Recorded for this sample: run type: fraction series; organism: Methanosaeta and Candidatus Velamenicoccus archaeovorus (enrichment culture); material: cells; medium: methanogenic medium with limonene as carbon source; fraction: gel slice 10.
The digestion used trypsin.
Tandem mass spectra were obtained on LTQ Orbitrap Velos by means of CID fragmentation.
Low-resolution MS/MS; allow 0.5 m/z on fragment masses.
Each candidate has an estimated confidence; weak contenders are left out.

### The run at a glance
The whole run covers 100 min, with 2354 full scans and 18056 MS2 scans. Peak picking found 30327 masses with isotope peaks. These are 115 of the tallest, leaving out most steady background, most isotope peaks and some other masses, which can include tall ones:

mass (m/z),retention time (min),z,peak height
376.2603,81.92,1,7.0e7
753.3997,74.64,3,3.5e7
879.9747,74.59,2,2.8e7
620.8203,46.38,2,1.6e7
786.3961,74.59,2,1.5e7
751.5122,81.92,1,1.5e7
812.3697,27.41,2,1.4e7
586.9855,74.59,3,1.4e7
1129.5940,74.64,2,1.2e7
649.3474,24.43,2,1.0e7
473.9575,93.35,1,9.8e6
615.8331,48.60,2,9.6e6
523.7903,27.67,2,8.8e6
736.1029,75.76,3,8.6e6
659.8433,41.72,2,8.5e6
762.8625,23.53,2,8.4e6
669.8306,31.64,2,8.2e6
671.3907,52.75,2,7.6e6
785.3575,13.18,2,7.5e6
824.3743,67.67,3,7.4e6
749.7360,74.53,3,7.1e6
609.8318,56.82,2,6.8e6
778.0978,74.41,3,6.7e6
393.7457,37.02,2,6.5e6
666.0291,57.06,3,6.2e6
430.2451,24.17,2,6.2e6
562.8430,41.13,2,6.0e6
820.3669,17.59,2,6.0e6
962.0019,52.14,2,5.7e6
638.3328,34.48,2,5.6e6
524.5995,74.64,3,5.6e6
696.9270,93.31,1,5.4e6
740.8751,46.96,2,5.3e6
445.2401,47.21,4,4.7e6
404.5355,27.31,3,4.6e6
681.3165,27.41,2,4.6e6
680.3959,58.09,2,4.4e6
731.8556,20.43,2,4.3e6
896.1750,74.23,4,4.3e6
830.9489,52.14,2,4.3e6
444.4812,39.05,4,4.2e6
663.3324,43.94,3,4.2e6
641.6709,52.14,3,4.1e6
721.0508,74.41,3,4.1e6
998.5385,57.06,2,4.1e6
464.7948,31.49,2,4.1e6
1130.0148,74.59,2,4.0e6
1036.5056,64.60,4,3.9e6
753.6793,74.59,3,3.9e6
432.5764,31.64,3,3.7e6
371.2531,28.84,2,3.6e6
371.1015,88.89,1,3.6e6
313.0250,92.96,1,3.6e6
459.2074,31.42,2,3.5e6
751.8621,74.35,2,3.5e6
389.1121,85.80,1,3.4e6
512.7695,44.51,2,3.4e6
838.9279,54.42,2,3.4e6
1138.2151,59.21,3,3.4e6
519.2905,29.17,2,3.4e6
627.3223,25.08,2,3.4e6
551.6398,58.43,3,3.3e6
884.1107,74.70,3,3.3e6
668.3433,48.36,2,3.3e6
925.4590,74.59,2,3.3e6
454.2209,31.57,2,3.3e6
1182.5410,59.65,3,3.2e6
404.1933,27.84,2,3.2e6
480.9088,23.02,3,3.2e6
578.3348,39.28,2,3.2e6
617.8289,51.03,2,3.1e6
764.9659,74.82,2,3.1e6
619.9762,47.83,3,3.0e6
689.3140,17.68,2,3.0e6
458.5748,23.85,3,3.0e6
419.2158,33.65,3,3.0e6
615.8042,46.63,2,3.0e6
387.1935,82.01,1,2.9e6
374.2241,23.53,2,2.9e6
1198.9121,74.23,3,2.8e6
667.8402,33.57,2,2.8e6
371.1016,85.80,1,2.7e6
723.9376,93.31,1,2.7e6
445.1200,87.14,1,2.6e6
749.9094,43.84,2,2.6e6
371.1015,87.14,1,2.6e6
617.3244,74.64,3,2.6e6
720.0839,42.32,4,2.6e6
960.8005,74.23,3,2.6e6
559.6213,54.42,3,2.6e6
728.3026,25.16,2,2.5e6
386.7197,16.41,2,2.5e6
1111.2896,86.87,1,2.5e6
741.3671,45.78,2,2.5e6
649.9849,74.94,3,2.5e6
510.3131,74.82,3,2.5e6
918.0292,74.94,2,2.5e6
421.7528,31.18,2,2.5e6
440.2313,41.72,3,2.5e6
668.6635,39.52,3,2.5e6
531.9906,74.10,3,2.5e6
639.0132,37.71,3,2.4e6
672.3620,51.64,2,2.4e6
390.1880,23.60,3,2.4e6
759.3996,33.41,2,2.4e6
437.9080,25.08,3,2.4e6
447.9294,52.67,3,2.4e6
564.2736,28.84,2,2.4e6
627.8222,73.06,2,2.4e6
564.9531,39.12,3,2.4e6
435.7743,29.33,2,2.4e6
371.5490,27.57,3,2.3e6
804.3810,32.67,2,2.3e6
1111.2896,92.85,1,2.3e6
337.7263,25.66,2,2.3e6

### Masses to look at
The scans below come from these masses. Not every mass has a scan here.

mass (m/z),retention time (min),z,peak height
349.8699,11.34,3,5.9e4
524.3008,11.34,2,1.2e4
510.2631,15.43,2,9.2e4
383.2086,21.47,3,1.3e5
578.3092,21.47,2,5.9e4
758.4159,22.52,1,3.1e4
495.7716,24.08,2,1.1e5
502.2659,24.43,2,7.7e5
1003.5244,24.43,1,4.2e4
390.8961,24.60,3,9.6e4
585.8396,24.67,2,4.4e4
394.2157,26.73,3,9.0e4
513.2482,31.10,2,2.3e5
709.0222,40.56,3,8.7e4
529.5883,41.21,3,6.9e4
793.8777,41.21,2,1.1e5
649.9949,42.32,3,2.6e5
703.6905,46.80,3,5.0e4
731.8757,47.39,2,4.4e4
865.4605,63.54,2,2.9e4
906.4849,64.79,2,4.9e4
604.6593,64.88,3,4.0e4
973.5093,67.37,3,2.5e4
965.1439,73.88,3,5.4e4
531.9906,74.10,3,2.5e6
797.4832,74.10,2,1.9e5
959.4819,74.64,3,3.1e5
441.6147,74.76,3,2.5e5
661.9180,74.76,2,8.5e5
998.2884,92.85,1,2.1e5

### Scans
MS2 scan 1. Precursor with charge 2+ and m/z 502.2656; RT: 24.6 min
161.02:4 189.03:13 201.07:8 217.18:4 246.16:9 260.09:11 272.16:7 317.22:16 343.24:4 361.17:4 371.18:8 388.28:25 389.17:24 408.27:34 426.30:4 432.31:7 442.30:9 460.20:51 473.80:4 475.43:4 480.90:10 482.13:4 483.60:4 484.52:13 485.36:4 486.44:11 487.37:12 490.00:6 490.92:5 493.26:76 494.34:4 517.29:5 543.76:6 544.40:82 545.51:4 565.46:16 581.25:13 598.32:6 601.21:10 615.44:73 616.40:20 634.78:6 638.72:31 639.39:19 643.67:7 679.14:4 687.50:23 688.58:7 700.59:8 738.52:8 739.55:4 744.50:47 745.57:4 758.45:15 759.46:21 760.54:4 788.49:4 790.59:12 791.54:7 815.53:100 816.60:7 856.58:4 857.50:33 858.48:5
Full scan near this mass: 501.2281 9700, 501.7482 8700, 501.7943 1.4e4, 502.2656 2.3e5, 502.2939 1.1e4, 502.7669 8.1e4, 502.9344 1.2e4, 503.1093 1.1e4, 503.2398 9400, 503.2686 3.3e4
Peak assignments: 246.16 [y2 +VK], 317.22 [y3 +A], 388.28 [y4 +A], 487.37 [y5 +V], 544.40 [y6 +G], 615.44 [y7 +A], 744.50 [y8 +E], 815.53 [y9 +A], 408.27 [y9^2+], 473.80 [y10^2+ +M], 189.03 [b2 +GM], 260.09 [b3 +A], 389.17 [b4 +E], 460.20 [b5 +A], 517.29 [b6 +G], 687.50 [b8 +VA], 758.45 [b9 +A], 857.50 [b10 +V], 442.30 [b5-H2O], 361.17 [a4], 493.26 [prec-H2O^2+], 545.51 [y6 isotope], 688.58 [b8 isotope], 745.57 [y8 isotope], 816.60 [y9 isotope], 858.48 [b10 isotope]
ID: GMAEAGVAAVK [99%]

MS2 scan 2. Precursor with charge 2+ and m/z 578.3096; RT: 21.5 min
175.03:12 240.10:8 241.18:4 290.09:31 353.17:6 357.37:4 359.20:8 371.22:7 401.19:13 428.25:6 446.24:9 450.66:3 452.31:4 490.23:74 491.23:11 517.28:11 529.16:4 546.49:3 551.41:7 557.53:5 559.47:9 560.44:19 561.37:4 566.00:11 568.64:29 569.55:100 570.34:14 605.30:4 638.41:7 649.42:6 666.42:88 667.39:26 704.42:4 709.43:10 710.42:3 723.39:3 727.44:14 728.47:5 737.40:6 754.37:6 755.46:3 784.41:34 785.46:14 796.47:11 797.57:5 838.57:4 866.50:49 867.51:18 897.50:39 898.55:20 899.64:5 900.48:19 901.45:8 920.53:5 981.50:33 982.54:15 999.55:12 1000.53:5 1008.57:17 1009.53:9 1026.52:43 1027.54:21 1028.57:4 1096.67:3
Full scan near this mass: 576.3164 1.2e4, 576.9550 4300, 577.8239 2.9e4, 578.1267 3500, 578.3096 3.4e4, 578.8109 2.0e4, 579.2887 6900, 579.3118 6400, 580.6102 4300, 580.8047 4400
Peak assignments: 175.03 [y1 +R], 290.09 [y2 +D], 490.23 [y4 +AE], 605.30 [y5 +D], 704.42 [y6 +V], 900.48 [y8 +PV], 450.66 [y8^2+], 999.55 [y9 +V], 353.17 [b3 +RVP], 452.31 [b4 +V], 551.41 [b5 +V], 666.42 [b6 +D], 737.40 [b7 +A], 866.50 [b8 +E], 981.50 [b9 +D], 401.19 [y3-H2O], 649.42 [b6-NH3], 638.41 [a6], 709.43 [a7], 838.57 [a8], 569.55 [prec-H2O^2+], 491.23 [y4 isotope], 667.39 [b6 isotope], 867.51 [b8 isotope], 901.45 [y8 isotope], 1000.53 [y9 isotope]
ID: RVPVVDAEDR [99%]

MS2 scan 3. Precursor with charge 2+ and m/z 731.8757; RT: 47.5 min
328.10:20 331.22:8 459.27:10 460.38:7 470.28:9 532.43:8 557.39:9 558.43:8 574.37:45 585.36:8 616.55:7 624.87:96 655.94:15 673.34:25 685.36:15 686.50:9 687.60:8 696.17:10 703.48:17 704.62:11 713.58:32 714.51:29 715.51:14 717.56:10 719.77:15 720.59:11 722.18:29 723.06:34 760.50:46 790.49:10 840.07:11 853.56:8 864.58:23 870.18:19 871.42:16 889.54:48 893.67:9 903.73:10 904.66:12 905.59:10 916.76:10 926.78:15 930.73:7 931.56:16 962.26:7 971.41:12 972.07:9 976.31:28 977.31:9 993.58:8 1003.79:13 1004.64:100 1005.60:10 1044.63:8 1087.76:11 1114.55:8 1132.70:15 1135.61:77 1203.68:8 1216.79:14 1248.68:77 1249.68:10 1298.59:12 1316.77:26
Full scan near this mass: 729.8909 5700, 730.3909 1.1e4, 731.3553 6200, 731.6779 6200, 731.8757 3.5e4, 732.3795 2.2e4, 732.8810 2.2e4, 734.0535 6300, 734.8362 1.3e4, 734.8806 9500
Peak assignments: 331.22 [y3 +AIK], 460.38 [y4 +E], 673.34 [y6 +VN], 760.50 [y7 +S], 889.54 [y8 +E], 1004.64 [y9 +D], 1135.61 [y10 +M], 1248.68 [y11 +L], 624.87 [y11^2+], 459.27 [b4], 703.48 [b6 +DE], 790.49 [b7 +S], 1132.70 [b10 +VNE], 1203.68 [b11 +A], 1316.77 [b12 +I], 685.36 [b6-H2O], 1114.55 [b10-H2O], 557.39 [y5-NH3 or b5-NH3], 574.37 [y5 or b5], 723.06 [prec-H2O^2+], 686.50 [b6-H2O isotope], 1005.60 [y9 isotope], 1249.68 [y11 isotope]
ID: TILMDESVNEAIK [99%]

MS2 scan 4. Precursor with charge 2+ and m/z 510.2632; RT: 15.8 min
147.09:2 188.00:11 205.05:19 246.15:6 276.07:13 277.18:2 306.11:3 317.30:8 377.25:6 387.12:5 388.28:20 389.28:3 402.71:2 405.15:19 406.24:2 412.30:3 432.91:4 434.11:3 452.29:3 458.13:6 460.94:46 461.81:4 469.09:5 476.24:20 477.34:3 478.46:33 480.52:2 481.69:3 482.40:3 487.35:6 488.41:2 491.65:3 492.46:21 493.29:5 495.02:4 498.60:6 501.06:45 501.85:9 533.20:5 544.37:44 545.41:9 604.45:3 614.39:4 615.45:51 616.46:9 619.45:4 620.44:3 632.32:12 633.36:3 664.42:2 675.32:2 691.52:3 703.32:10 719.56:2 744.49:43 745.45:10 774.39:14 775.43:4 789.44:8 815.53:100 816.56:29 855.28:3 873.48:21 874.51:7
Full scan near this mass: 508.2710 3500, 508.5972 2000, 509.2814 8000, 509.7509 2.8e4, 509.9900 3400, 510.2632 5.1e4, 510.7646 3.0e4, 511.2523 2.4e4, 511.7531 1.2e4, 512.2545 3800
Against scan 1, the neutral mass is about 16.00 Da heavier. The peaks in common include that scan's y2, y3, y4, y5, y6, y7, y8 and y9. Moved by the same mass: scan 1's b2 to 205.05, b3 to 276.07, b4 to 405.15, b5 to 476.24, b6 to 533.20.
Peak assignments: 147.09 [y1 +K], 246.15 [y2 +V], 317.30 [y3 +A], 388.28 [y4 +A], 487.35 [y5 +V], 544.37 [y6 +G], 615.45 [y7 +A], 744.49 [y8 +E], 815.53 [y9 +A], 205.05 [b2 +GM[+15.9949]], 276.07 [b3 +A], 405.15 [b4 +E], 476.24 [b5 +A], 533.20 [b6 +G], 632.32 [b7 +V], 703.32 [b8 +A], 774.39 [b9 +A], 873.48 [b10 +V], 387.12 [b4-H2O], 458.13 [b5-H2O], 614.39 [b7-H2O], 377.25 [a4], 675.32 [a8], 501.06 [prec-H2O^2+], 389.28 [y4 isotope], 406.24 [b4 isotope], 477.34 [b5 isotope], 488.41 [y5 isotope], 545.41 [y6 isotope], 616.46 [y7 isotope], 633.36 [b7 isotope], 745.45 [y8 isotope], 775.43 [b9 isotope], 816.56 [y9 isotope], 874.51 [b10 isotope]
ID: GM[+15.9949]AEAGVAAVK [99%]

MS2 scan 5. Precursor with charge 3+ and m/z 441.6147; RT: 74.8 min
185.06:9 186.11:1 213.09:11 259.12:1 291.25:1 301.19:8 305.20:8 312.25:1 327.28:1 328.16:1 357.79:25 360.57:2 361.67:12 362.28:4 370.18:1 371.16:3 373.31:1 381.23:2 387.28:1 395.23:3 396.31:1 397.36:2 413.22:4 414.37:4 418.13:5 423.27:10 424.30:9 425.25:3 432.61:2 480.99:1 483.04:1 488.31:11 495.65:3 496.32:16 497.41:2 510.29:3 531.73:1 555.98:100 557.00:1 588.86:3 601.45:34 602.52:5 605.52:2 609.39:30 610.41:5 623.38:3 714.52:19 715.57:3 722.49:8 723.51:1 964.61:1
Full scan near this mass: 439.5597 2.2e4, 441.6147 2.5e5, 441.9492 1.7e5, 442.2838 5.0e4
Peak assignments: 488.31 [y4], 601.45 [y5 +I], 301.19 [y5^2+], 714.52 [y6 +L], 357.79 [y6^2+], 414.37 [y7^2+ +L], 555.98 [y10^2+ +PDA], 496.32 [b5], 609.39 [b6 +L], 305.20 [b6^2+], 722.49 [b7 +L], 361.67 [b7^2+], 588.86 [b11^2+], 185.06 [a2], 397.36 [a4], 213.09 [b2 or b4^2+], 497.41 [b5 isotope], 602.52 [y5 isotope], 610.41 [b6 isotope], 715.57 [y6 isotope], 723.51 [b7 isotope]
ID: LVPDALLIDIIK [99%]

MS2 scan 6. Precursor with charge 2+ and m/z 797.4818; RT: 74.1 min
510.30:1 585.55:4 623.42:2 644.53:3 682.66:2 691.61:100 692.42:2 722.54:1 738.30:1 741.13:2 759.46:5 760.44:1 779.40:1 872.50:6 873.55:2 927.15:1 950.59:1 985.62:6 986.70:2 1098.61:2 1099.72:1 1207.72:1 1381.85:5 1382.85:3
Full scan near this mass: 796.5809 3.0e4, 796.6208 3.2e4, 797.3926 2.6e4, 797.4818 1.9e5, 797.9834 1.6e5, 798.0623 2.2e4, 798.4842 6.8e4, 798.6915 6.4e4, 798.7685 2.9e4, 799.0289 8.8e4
Against scan 5, this peptide measures about 271.13 Da heavier. Shared peaks include scan 5's b7. Shifted by that mass, divided by the ion's charge: scan 5's y4 to 759.46 (y6 here), y5 to 872.50 (y7 here), y6 to 985.62 (y8 here), y10^2+ to 691.61 (y12^2+ here).
Peak assignments: 644.53 [y5], 759.46 [y6 +D], 872.50 [y7 +I], 985.62 [y8 +L], 585.55 [y10^2+ +AL], 1381.85 [y12 +PD], 691.61 [y12^2+], 741.13 [y13^2+ +V], 722.54 [b7], 950.59 [b9 +ID], 682.66 [y12-H2O^2+], 760.44 [y6 isotope], 873.55 [y7 isotope], 986.70 [y8 isotope], 1382.85 [y12 isotope]
ID: LVPDALLIDIIKDR [99%]

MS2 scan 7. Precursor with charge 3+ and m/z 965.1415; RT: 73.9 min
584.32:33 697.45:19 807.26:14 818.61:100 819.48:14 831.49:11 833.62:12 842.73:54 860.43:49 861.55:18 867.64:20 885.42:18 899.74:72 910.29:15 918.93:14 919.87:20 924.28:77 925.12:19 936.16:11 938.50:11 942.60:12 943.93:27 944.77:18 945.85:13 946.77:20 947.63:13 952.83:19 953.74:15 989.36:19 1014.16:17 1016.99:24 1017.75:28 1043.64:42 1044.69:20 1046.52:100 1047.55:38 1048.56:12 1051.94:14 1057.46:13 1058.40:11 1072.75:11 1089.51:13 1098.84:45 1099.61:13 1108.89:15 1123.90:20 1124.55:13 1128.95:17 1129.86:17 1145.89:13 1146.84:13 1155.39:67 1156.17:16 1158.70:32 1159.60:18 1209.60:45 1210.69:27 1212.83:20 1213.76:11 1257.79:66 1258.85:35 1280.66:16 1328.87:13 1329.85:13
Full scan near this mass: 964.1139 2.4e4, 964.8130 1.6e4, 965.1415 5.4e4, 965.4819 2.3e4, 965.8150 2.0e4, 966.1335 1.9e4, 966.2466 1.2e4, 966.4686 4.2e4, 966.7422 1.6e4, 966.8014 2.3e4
Peak assignments: 584.32 [y4], 697.45 [y5 +L], 860.43 [y6 +Y], 989.36 [y7 +E], 1046.52 [y8 +G], 1209.60 [y9 +Y], 1280.66 [y10 +A], 818.61 [y13^2+ +PEE], 1108.89 [y19^2+], 831.49 [b8], 1257.79 [b12], 807.26 [b15^2+ +PEE], 842.73 [b16^2+ +A], 924.28 [b17^2+ +Y], 952.83 [b18^2+ +G], 1016.99 [b19^2+ +E], 1098.84 [b20^2+ +Y], 1155.39 [b21^2+ +L], 1212.83 [b22^2+ +D], 833.62 [b16-H2O^2+], 861.55 [y6 isotope], 1047.55 [y8 isotope], 1210.69 [y9 isotope], 1258.85 [b12 isotope]
ID: LAEILHPGIALEPEEAYGEYLDFM[+15.9949]R picked at isotope +1 [99%]

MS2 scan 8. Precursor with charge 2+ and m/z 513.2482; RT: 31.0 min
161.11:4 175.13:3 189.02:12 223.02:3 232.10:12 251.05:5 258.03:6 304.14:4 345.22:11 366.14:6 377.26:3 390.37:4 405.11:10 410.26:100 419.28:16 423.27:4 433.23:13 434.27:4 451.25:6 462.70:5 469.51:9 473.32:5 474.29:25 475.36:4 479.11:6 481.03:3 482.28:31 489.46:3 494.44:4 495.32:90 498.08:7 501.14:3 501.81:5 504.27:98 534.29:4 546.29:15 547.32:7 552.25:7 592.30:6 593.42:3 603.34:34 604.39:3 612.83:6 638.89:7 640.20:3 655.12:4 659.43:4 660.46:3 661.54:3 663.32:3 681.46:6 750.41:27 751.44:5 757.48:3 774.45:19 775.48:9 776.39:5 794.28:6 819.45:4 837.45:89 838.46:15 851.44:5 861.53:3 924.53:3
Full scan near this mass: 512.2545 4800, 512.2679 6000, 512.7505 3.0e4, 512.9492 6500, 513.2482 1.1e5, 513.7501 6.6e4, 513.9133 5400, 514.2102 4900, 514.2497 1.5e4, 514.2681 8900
Peak assignments: 175.13 [y1 +R], 232.10 [y2 +G], 345.22 [y3 +L], 474.29 [y4 +E], 603.34 [y5 +E], 750.41 [y6 +F], 837.45 [y7 +S], 419.28 [y7^2+], 924.53 [y8 +S], 462.70 [y8^2+], 189.02 [b2 +TS], 423.27 [b4 +SF], 552.25 [b5 +E], 794.28 [b7 +EL], 851.44 [b8 +G], 819.45 [y7-H2O], 410.26 [y7-H2O^2+], 258.03 [b3-H2O], 405.11 [b4-H2O], 534.29 [b5-H2O], 663.32 [b6-H2O], 161.11 [a2], 504.27 [prec-H2O^2+], 475.36 [y4 isotope], 604.39 [y5 isotope], 751.44 [y6 isotope], 838.46 [y7 isotope]
ID: TSSFEELGR [99%]

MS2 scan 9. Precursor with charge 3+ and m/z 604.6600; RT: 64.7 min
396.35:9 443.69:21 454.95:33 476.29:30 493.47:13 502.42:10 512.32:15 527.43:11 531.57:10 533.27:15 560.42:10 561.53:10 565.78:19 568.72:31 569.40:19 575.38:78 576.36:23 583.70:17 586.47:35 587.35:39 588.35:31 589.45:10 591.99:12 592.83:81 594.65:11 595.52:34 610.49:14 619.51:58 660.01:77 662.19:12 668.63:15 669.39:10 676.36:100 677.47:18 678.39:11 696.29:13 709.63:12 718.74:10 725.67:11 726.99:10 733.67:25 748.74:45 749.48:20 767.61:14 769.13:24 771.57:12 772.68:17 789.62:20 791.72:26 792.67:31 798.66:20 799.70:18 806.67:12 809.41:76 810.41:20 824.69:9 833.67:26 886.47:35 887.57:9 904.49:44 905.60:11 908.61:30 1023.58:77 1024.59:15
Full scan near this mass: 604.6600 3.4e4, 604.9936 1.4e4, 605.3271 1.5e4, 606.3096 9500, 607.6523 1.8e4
Peak assignments: 476.29 [y4], 575.38 [y5 +V], 676.36 [y6 +T], 789.62 [y7 +L], 904.49 [y8 +D], 502.42 [y9^2+ +V], 709.63 [y13^2+], 809.41 [b8], 908.61 [b9 +V], 454.95 [b9^2+], 1023.58 [b10 +D], 512.32 [b10^2+], 568.72 [b11^2+ +L], 619.51 [b12^2+ +T], 733.67 [b14^2+ +VE], 769.13 [b15^2+ +A], 833.67 [b16^2+ +E], 610.49 [b12-H2O^2+], 660.01 [b13-H2O^2+], 576.36 [y5 isotope], 677.47 [y6 isotope], 810.41 [b8 isotope], 905.60 [y8 isotope], 1024.59 [b10 isotope]
ID: VPTPDVSLVDLTVEAEK [99%]

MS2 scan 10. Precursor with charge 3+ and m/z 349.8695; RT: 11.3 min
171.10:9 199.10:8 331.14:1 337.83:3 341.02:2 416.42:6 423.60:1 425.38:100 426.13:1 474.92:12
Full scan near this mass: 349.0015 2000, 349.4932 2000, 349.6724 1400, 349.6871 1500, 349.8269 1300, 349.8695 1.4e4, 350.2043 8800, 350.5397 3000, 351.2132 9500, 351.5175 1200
Peak assignments: 425.38 [y7^2+], 474.92 [y8^2+ +V], 199.10 [b2 +VV], 416.42 [y7-H2O^2+], 171.10 [a2]
ID: VVGTQPYKR [90%]

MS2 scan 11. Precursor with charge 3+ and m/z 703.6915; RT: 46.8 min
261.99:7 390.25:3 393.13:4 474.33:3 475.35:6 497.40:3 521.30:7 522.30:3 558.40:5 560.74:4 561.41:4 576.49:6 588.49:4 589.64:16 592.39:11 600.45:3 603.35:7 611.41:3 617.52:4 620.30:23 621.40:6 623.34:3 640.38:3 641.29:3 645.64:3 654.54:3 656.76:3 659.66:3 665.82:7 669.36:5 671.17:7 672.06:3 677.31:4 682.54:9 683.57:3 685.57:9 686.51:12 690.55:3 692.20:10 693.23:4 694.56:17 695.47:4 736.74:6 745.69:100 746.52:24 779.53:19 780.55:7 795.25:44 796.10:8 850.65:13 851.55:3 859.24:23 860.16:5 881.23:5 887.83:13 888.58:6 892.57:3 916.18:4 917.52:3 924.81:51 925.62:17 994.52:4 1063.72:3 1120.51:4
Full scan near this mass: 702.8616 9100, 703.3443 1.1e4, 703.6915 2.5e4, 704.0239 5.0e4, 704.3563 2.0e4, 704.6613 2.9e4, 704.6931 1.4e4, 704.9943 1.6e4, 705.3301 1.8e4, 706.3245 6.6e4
Peak assignments: 682.54 [y6], 779.53 [y7 +P], 892.57 [y8 +I], 576.49 [y11^2+ +GTT], 745.69 [y14^2+ +PLQ], 795.25 [y15^2+ +V], 859.24 [y16^2+ +Q], 924.81 [y17^2+ +M], 393.13 [b3 +NM[+15.9949]M], 521.30 [b4 +Q], 620.30 [b5 +V], 603.35 [b5-NH3], 592.39 [a5], 522.30 [b4 isotope], 621.40 [b5 isotope], 683.57 [y6 isotope], 780.55 [y7 isotope]
ID: NM[+15.9949]MQVPLQGTTIPHDVVGR [95%]

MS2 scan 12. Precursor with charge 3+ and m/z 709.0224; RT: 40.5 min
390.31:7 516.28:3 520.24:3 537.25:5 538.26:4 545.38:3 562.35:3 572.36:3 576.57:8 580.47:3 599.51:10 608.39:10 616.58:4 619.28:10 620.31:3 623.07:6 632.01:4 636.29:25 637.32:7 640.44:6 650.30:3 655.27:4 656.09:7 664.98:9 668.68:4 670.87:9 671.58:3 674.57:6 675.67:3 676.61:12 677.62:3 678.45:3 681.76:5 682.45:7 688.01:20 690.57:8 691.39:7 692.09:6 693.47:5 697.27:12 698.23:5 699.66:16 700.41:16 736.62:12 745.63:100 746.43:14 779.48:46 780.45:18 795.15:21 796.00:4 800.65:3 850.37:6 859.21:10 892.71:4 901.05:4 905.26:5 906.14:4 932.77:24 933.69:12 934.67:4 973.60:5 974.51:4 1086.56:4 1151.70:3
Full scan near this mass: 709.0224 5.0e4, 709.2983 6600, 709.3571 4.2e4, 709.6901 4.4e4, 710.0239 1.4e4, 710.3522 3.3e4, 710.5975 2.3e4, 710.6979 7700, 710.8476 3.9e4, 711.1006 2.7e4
Compared with scan 11, this peptide measures about 15.99 Da heavier. The peaks in common include scan 11's y6, y7, y11^2+, y14^2+, y15^2+ and y16^2+. Moved by the same mass, divided by the ion's charge: that scan's b4 to 537.25, b5 to 636.29, y17^2+ to 932.77.
Peak assignments: 545.38 [y5], 682.45 [y6 +H], 779.48 [y7 +P], 1151.70 [y11], 576.57 [y11^2+], 640.44 [y12^2+ +Q], 697.27 [y13^2+ +L], 745.63 [y14^2+ +P], 795.15 [y15^2+ +V], 859.21 [y16^2+ +Q], 932.77 [y17^2+ +M[+15.9949]], 537.25 [b4], 636.29 [b5 +V], 688.01 [y13-H2O^2+], 736.62 [y14-H2O^2+], 520.24 [b4-NH3], 619.28 [b5-NH3], 664.98 [b12-H2O^2+], 608.39 [b11-H2O^2+ or a5], 620.31 [b5-NH3 isotope], 637.32 [b5 isotope], 780.45 [y7 isotope]
ID: NM[+15.9949]M[+15.9949]QVPLQGTTIPHDVVGR [99%]

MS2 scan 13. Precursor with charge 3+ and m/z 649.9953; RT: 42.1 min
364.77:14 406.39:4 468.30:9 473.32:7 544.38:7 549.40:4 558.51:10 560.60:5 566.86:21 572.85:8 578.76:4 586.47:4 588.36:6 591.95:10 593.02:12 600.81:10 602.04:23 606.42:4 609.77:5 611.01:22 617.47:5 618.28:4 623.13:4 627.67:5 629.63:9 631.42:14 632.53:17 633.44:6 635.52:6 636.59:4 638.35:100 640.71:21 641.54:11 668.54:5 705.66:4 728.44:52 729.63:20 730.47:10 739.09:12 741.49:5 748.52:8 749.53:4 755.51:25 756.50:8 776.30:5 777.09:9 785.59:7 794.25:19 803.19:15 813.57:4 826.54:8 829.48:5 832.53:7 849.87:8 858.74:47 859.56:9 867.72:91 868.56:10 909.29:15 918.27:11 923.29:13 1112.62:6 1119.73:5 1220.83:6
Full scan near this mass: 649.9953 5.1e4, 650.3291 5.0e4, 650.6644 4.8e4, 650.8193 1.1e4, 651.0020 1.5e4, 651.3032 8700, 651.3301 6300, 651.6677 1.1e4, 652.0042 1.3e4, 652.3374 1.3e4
Peak assignments: 468.30 [y4], 631.42 [y5 +Y], 728.44 [y6 +P], 364.77 [y6^2+], 829.48 [y7 +T], 600.81 [y10^2+ +KEN], 739.09 [y12^2+ +YL], 803.19 [y13^2+ +Q], 867.72 [y14^2+ +E], 918.27 [y15^2+ +T], 748.52 [b6], 1119.73 [b9 +KEN], 611.01 [b10^2+ +T], 591.95 [y10-H2O^2+], 602.04 [b10-H2O^2+], 729.63 [y6 isotope], 749.53 [b6 isotope]
ID: LTEQYLKENTPYSSFK [99%]

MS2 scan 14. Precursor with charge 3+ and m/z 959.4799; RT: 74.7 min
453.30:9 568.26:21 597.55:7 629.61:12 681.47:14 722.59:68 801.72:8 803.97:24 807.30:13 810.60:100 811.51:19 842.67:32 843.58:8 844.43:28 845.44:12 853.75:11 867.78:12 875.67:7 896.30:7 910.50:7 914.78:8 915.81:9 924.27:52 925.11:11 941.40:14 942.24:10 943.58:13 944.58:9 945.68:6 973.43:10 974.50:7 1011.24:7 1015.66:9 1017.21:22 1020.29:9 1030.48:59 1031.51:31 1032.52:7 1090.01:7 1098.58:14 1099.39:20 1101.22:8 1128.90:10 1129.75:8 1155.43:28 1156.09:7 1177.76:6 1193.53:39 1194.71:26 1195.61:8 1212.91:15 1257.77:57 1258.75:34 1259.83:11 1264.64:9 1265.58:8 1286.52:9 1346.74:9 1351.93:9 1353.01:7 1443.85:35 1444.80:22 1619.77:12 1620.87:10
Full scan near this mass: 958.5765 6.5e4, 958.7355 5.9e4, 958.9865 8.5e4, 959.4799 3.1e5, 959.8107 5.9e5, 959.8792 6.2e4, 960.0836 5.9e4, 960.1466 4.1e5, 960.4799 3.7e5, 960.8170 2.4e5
Peak assignments: 453.30 [y3 +FMR], 568.26 [y4 +D], 681.47 [y5 +L], 844.43 [y6 +Y], 973.43 [y7 +E], 1030.48 [y8 +G], 1193.53 [y9 +Y], 597.55 [y9^2+], 1264.64 [y10 +A], 1619.77 [y13 +PEE], 810.60 [y13^2+], 1346.74 [y23^2+], 1015.66 [b10], 1257.77 [b12 +LE], 629.61 [b12^2+], 807.30 [b15^2+ +PEE], 842.67 [b16^2+ +A], 924.27 [b17^2+ +Y], 1017.21 [b19^2+ +GE], 1098.58 [b20^2+ +Y], 1155.43 [b21^2+ +L], 1212.91 [b22^2+ +D], 1286.52 [b23^2+ +F], 1351.93 [b24^2+ +M], 943.58 [b18-H2O^2+], 845.44 [y6 isotope], 974.50 [y7 isotope], 1031.51 [y8 isotope], 1194.71 [y9 isotope], 1258.75 [b12 isotope], 1265.58 [y10 isotope], 1620.87 [y13 isotope]
ID: LAEILHPGIALEPEEAYGEYLDFMR [99%]

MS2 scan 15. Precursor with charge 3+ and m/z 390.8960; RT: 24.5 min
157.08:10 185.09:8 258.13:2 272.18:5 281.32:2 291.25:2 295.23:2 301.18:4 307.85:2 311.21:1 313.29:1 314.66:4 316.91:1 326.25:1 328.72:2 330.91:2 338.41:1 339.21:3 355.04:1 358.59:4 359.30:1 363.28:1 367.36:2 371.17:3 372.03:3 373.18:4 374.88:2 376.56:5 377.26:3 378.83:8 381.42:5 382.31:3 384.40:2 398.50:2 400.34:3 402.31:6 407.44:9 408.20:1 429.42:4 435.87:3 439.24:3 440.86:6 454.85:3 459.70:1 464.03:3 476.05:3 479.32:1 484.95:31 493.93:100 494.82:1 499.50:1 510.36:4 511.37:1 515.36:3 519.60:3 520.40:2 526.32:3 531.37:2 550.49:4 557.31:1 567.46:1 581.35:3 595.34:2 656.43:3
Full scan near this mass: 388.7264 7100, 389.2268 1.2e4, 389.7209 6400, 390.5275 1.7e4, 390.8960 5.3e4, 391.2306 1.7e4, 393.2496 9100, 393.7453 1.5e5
Peak assignments: 301.18 [y3 +PGK], 402.31 [y4 +T], 515.36 [y5 +I], 493.93 [y9^2+], 550.49 [y10^2+ +I], 185.09 [b2 +AI], 656.43 [b6], 157.08 [a2]
ID: AIEDKVITPGK [99%]

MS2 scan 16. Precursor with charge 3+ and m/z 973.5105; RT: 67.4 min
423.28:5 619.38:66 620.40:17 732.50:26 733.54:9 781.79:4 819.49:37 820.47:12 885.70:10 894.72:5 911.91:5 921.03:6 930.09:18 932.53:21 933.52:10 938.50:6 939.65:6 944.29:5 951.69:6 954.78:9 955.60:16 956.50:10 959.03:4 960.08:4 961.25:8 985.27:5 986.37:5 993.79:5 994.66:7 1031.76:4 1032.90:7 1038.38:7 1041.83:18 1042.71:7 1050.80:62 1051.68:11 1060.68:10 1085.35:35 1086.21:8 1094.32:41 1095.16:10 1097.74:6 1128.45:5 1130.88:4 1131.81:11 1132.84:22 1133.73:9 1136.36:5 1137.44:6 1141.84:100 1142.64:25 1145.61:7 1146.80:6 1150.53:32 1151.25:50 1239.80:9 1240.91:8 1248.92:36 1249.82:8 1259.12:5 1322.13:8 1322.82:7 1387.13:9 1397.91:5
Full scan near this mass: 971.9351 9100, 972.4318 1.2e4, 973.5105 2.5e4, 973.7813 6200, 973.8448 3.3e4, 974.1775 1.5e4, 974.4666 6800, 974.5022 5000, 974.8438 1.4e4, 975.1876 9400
Peak assignments: no ion series assigned
ID: unidentified

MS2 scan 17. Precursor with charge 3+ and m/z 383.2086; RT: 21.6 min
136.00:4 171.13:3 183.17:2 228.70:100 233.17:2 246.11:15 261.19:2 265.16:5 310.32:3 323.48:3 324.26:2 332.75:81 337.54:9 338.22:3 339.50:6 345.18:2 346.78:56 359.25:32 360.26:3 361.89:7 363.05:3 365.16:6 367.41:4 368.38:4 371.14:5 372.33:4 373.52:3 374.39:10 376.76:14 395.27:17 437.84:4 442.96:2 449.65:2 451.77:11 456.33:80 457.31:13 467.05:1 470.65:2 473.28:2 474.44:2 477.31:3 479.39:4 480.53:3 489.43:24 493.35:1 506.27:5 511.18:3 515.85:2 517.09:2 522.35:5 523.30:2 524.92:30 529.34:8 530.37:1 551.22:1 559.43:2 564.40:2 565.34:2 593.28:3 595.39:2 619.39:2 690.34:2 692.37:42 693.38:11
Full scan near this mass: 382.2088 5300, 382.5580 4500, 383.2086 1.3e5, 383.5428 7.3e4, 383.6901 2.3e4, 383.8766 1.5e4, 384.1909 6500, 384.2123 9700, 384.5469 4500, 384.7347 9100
Peak assignments: 246.11 [y2 +AR], 359.25 [y3 +L], 456.33 [y4 +P], 228.70 [y4^2+], 619.39 [y5 +Y], 310.32 [y5^2+], 489.43 [y8^2+ +KDD], 524.92 [y9^2+ +A], 171.13 [b2 +VA], 529.34 [b5 +KDD], 265.16 [b5^2+], 692.37 [b6 +Y], 346.78 [b6^2+], 395.27 [b7^2+ +P], 451.77 [b8^2+ +L], 360.26 [y3 isotope], 457.31 [y4 isotope], 530.37 [b5 isotope], 693.38 [b6 isotope]
ID: VAKDDYPLAR [99%]

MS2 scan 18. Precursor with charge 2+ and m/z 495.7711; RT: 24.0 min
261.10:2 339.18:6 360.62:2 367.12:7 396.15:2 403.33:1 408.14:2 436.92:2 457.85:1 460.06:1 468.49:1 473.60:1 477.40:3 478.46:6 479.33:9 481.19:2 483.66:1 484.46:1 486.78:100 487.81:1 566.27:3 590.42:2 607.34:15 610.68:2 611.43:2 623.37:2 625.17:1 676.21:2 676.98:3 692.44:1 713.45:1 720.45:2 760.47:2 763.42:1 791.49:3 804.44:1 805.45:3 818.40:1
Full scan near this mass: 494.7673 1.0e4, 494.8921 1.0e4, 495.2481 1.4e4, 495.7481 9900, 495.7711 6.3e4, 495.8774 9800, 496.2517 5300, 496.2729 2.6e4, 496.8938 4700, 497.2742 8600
Peak assignments: 408.14 [y3 +FNK], 479.33 [y4 +A], 607.34 [y5 +Q], 791.49 [y7 +AI], 367.12 [b4-NH3], 566.27 [b6-NH3], 486.78 [prec-H2O^2+]
ID: QAAIQAFNK [99%]

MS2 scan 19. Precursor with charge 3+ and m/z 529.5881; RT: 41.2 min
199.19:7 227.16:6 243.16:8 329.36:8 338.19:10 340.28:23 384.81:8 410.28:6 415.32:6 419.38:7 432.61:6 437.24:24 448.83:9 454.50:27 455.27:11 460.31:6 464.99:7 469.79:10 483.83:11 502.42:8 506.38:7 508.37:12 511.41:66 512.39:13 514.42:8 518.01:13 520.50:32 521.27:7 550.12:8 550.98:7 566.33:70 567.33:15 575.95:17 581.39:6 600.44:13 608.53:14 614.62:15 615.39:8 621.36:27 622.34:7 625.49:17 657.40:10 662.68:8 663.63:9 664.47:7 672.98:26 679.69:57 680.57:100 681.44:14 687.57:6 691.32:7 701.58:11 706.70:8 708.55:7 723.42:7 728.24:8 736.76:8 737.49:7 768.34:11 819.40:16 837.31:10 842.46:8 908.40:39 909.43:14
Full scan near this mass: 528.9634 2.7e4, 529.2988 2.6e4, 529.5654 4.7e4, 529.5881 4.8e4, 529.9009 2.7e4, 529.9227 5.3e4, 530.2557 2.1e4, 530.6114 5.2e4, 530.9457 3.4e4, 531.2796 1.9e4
Peak assignments: 338.19 [y2 +YR], 437.24 [y3 +V], 566.33 [y4 +E], 679.69 [y5 +I], 340.28 [y5^2+], 432.61 [y8^2+ +GGA], 723.42 [b6], 837.31 [b8 +GG], 908.40 [b9 +A], 511.41 [b10^2+ +I], 575.95 [b11^2+ +E], 625.49 [b12^2+ +V], 819.40 [b8-H2O], 410.28 [b8-H2O^2+], 502.42 [b10-H2O^2+], 567.33 [y4 isotope], 909.43 [b9 isotope]
ID: FVM[+15.9949]EAEGGAIEVYR [90%]

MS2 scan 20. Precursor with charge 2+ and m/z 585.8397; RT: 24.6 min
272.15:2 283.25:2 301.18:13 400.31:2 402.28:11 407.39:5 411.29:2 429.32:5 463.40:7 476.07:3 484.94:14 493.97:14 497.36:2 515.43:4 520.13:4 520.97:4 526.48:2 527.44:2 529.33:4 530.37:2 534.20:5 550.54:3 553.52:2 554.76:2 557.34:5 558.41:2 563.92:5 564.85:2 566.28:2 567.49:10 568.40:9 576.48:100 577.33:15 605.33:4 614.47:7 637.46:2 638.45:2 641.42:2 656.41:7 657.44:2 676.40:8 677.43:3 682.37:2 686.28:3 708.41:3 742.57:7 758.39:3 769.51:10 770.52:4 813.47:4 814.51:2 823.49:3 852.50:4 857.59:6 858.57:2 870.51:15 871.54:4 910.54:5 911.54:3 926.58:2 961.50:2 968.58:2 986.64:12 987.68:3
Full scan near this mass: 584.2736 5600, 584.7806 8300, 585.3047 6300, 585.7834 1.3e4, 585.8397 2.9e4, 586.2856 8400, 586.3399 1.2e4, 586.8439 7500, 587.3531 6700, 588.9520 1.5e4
The same neutral mass as scan 15, in a different charge state and at about the same time. Recurring here: scan 15's b6, y3, y4, y5 and y9^2+.
Peak assignments: 301.18 [y3 +PGK], 402.28 [y4 +T], 515.43 [y5 +I], 614.47 [y6 +V], 742.57 [y7 +K], 857.59 [y8 +D], 986.64 [y9 +E], 493.97 [y9^2+], 557.34 [b5], 656.41 [b6 +V], 769.51 [b7 +I], 870.51 [b8 +T], 411.29 [b4-H2O], 638.45 [b6-H2O], 852.50 [b8-H2O], 529.33 [a5], 576.48 [prec-H2O^2+], 657.44 [b6 isotope], 770.52 [b7 isotope], 858.57 [y8 isotope], 871.54 [b8 isotope], 987.68 [y9 isotope]
ID: AIEDKVITPGK [99%]

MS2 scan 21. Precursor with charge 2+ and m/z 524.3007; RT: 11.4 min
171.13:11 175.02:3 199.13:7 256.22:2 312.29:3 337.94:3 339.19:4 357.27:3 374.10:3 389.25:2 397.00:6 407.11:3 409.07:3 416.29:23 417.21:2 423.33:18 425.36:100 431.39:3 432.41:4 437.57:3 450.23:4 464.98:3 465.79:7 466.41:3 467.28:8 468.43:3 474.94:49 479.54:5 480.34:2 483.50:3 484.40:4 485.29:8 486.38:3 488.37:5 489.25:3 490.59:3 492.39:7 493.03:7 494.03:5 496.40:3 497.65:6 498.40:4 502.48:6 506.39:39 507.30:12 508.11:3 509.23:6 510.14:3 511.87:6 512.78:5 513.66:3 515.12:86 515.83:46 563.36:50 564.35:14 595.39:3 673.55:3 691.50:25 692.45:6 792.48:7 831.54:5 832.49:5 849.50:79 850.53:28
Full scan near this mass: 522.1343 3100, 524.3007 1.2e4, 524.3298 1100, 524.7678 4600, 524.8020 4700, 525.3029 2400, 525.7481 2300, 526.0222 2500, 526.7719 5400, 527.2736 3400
Same neutral mass as scan 10, at another charge and at about the same time. The peaks in common include that scan's b2, y7^2+ and y8^2+.
Peak assignments: 563.36 [y4], 691.50 [y5 +Q], 792.48 [y6 +T], 849.50 [y7 +G], 425.36 [y7^2+], 474.94 [y8^2+ +V], 199.13 [b2 +VV], 256.22 [b3 +G], 357.27 [b4 +T], 485.29 [b5 +Q], 831.54 [y7-H2O], 832.49 [y7-NH3], 416.29 [y7-H2O^2+], 339.19 [b4-H2O], 467.28 [b5-H2O], 171.13 [a2], 515.12 [prec-H2O^2+], 468.43 [b5-H2O isotope], 486.38 [b5 isotope], 692.45 [y5 isotope], 850.53 [y7 isotope]
ID: VVGTQPYKR [99%]

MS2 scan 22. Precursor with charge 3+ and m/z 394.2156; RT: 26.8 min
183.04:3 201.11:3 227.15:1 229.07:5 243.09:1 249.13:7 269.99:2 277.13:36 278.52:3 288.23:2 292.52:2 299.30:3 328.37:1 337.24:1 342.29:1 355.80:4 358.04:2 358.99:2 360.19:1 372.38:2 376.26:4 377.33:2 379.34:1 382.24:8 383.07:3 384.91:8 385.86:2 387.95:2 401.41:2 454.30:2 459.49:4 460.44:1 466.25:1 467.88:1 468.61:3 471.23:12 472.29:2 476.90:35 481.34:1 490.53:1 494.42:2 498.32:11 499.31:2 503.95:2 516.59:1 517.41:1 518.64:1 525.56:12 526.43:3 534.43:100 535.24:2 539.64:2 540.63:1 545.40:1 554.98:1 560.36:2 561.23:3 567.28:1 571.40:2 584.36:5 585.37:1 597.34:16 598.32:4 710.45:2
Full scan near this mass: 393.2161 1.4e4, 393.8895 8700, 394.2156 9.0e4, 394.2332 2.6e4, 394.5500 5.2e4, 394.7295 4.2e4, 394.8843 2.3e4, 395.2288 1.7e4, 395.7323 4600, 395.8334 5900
Peak assignments: 498.32 [y4], 597.34 [y5 +V], 299.30 [y5^2+], 710.45 [y6 +I], 355.80 [y6^2+], 476.90 [y8^2+ +NQ], 534.43 [y9^2+ +D], 471.23 [b4], 584.36 [b5 +I], 525.56 [y9-H2O^2+], 201.11 [a2], 472.29 [b4 isotope], 499.31 [y4 isotope], 585.37 [b5 isotope], 598.32 [y5 isotope]
ID: IDNQIVDHVK [99%]

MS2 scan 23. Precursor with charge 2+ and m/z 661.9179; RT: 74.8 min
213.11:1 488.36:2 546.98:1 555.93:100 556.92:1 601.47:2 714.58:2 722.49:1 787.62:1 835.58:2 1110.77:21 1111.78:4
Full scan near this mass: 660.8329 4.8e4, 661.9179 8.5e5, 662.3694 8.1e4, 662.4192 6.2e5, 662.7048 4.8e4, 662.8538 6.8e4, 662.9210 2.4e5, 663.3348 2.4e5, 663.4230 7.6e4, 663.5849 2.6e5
The same neutral mass as scan 5, in a different charge state and at about the same time. The peaks in common include scan 5's b7, y4, y5 and y10^2+.
Peak assignments: 488.36 [y4], 601.47 [y5 +I], 1110.77 [y10], 555.93 [y10^2+], 722.49 [b7], 835.58 [b8 +I], 1111.78 [y10 isotope]
ID: LVPDALLIDIIK [90%]

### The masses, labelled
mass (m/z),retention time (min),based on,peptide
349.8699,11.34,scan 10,VVGTQPYKR
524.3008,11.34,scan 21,VVGTQPYKR
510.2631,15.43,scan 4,GM[+15.9949]AEAGVAAVK
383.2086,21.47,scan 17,VAKDDYPLAR
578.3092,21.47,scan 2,RVPVVDAEDR
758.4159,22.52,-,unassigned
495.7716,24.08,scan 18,QAAIQAFNK
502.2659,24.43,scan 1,GMAEAGVAAVK
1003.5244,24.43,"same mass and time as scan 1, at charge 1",GMAEAGVAAVK
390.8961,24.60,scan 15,AIEDKVITPGK
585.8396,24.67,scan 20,AIEDKVITPGK
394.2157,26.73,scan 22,IDNQIVDHVK
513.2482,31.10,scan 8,TSSFEELGR
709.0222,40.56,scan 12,NM[+15.9949]M[+15.9949]QVPLQGTTIPHDVVGR
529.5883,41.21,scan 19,FVM[+15.9949]EAEGGAIEVYR
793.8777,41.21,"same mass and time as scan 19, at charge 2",FVM[+15.9949]EAEGGAIEVYR
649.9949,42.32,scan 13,LTEQYLKENTPYSSFK
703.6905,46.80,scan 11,NM[+15.9949]MQVPLQGTTIPHDVVGR
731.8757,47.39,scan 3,TILMDESVNEAIK
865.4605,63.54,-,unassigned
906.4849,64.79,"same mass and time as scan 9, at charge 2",VPTPDVSLVDLTVEAEK
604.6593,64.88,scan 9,VPTPDVSLVDLTVEAEK
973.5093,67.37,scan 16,unassigned
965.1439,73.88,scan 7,LAEILHPGIALEPEEAYGEYLDFM[+15.9949]R picked at isotope +1
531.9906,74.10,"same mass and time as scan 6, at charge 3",LVPDALLIDIIKDR
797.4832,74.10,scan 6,LVPDALLIDIIKDR
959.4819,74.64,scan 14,LAEILHPGIALEPEEAYGEYLDFMR
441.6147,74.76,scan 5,LVPDALLIDIIK
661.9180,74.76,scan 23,LVPDALLIDIIK
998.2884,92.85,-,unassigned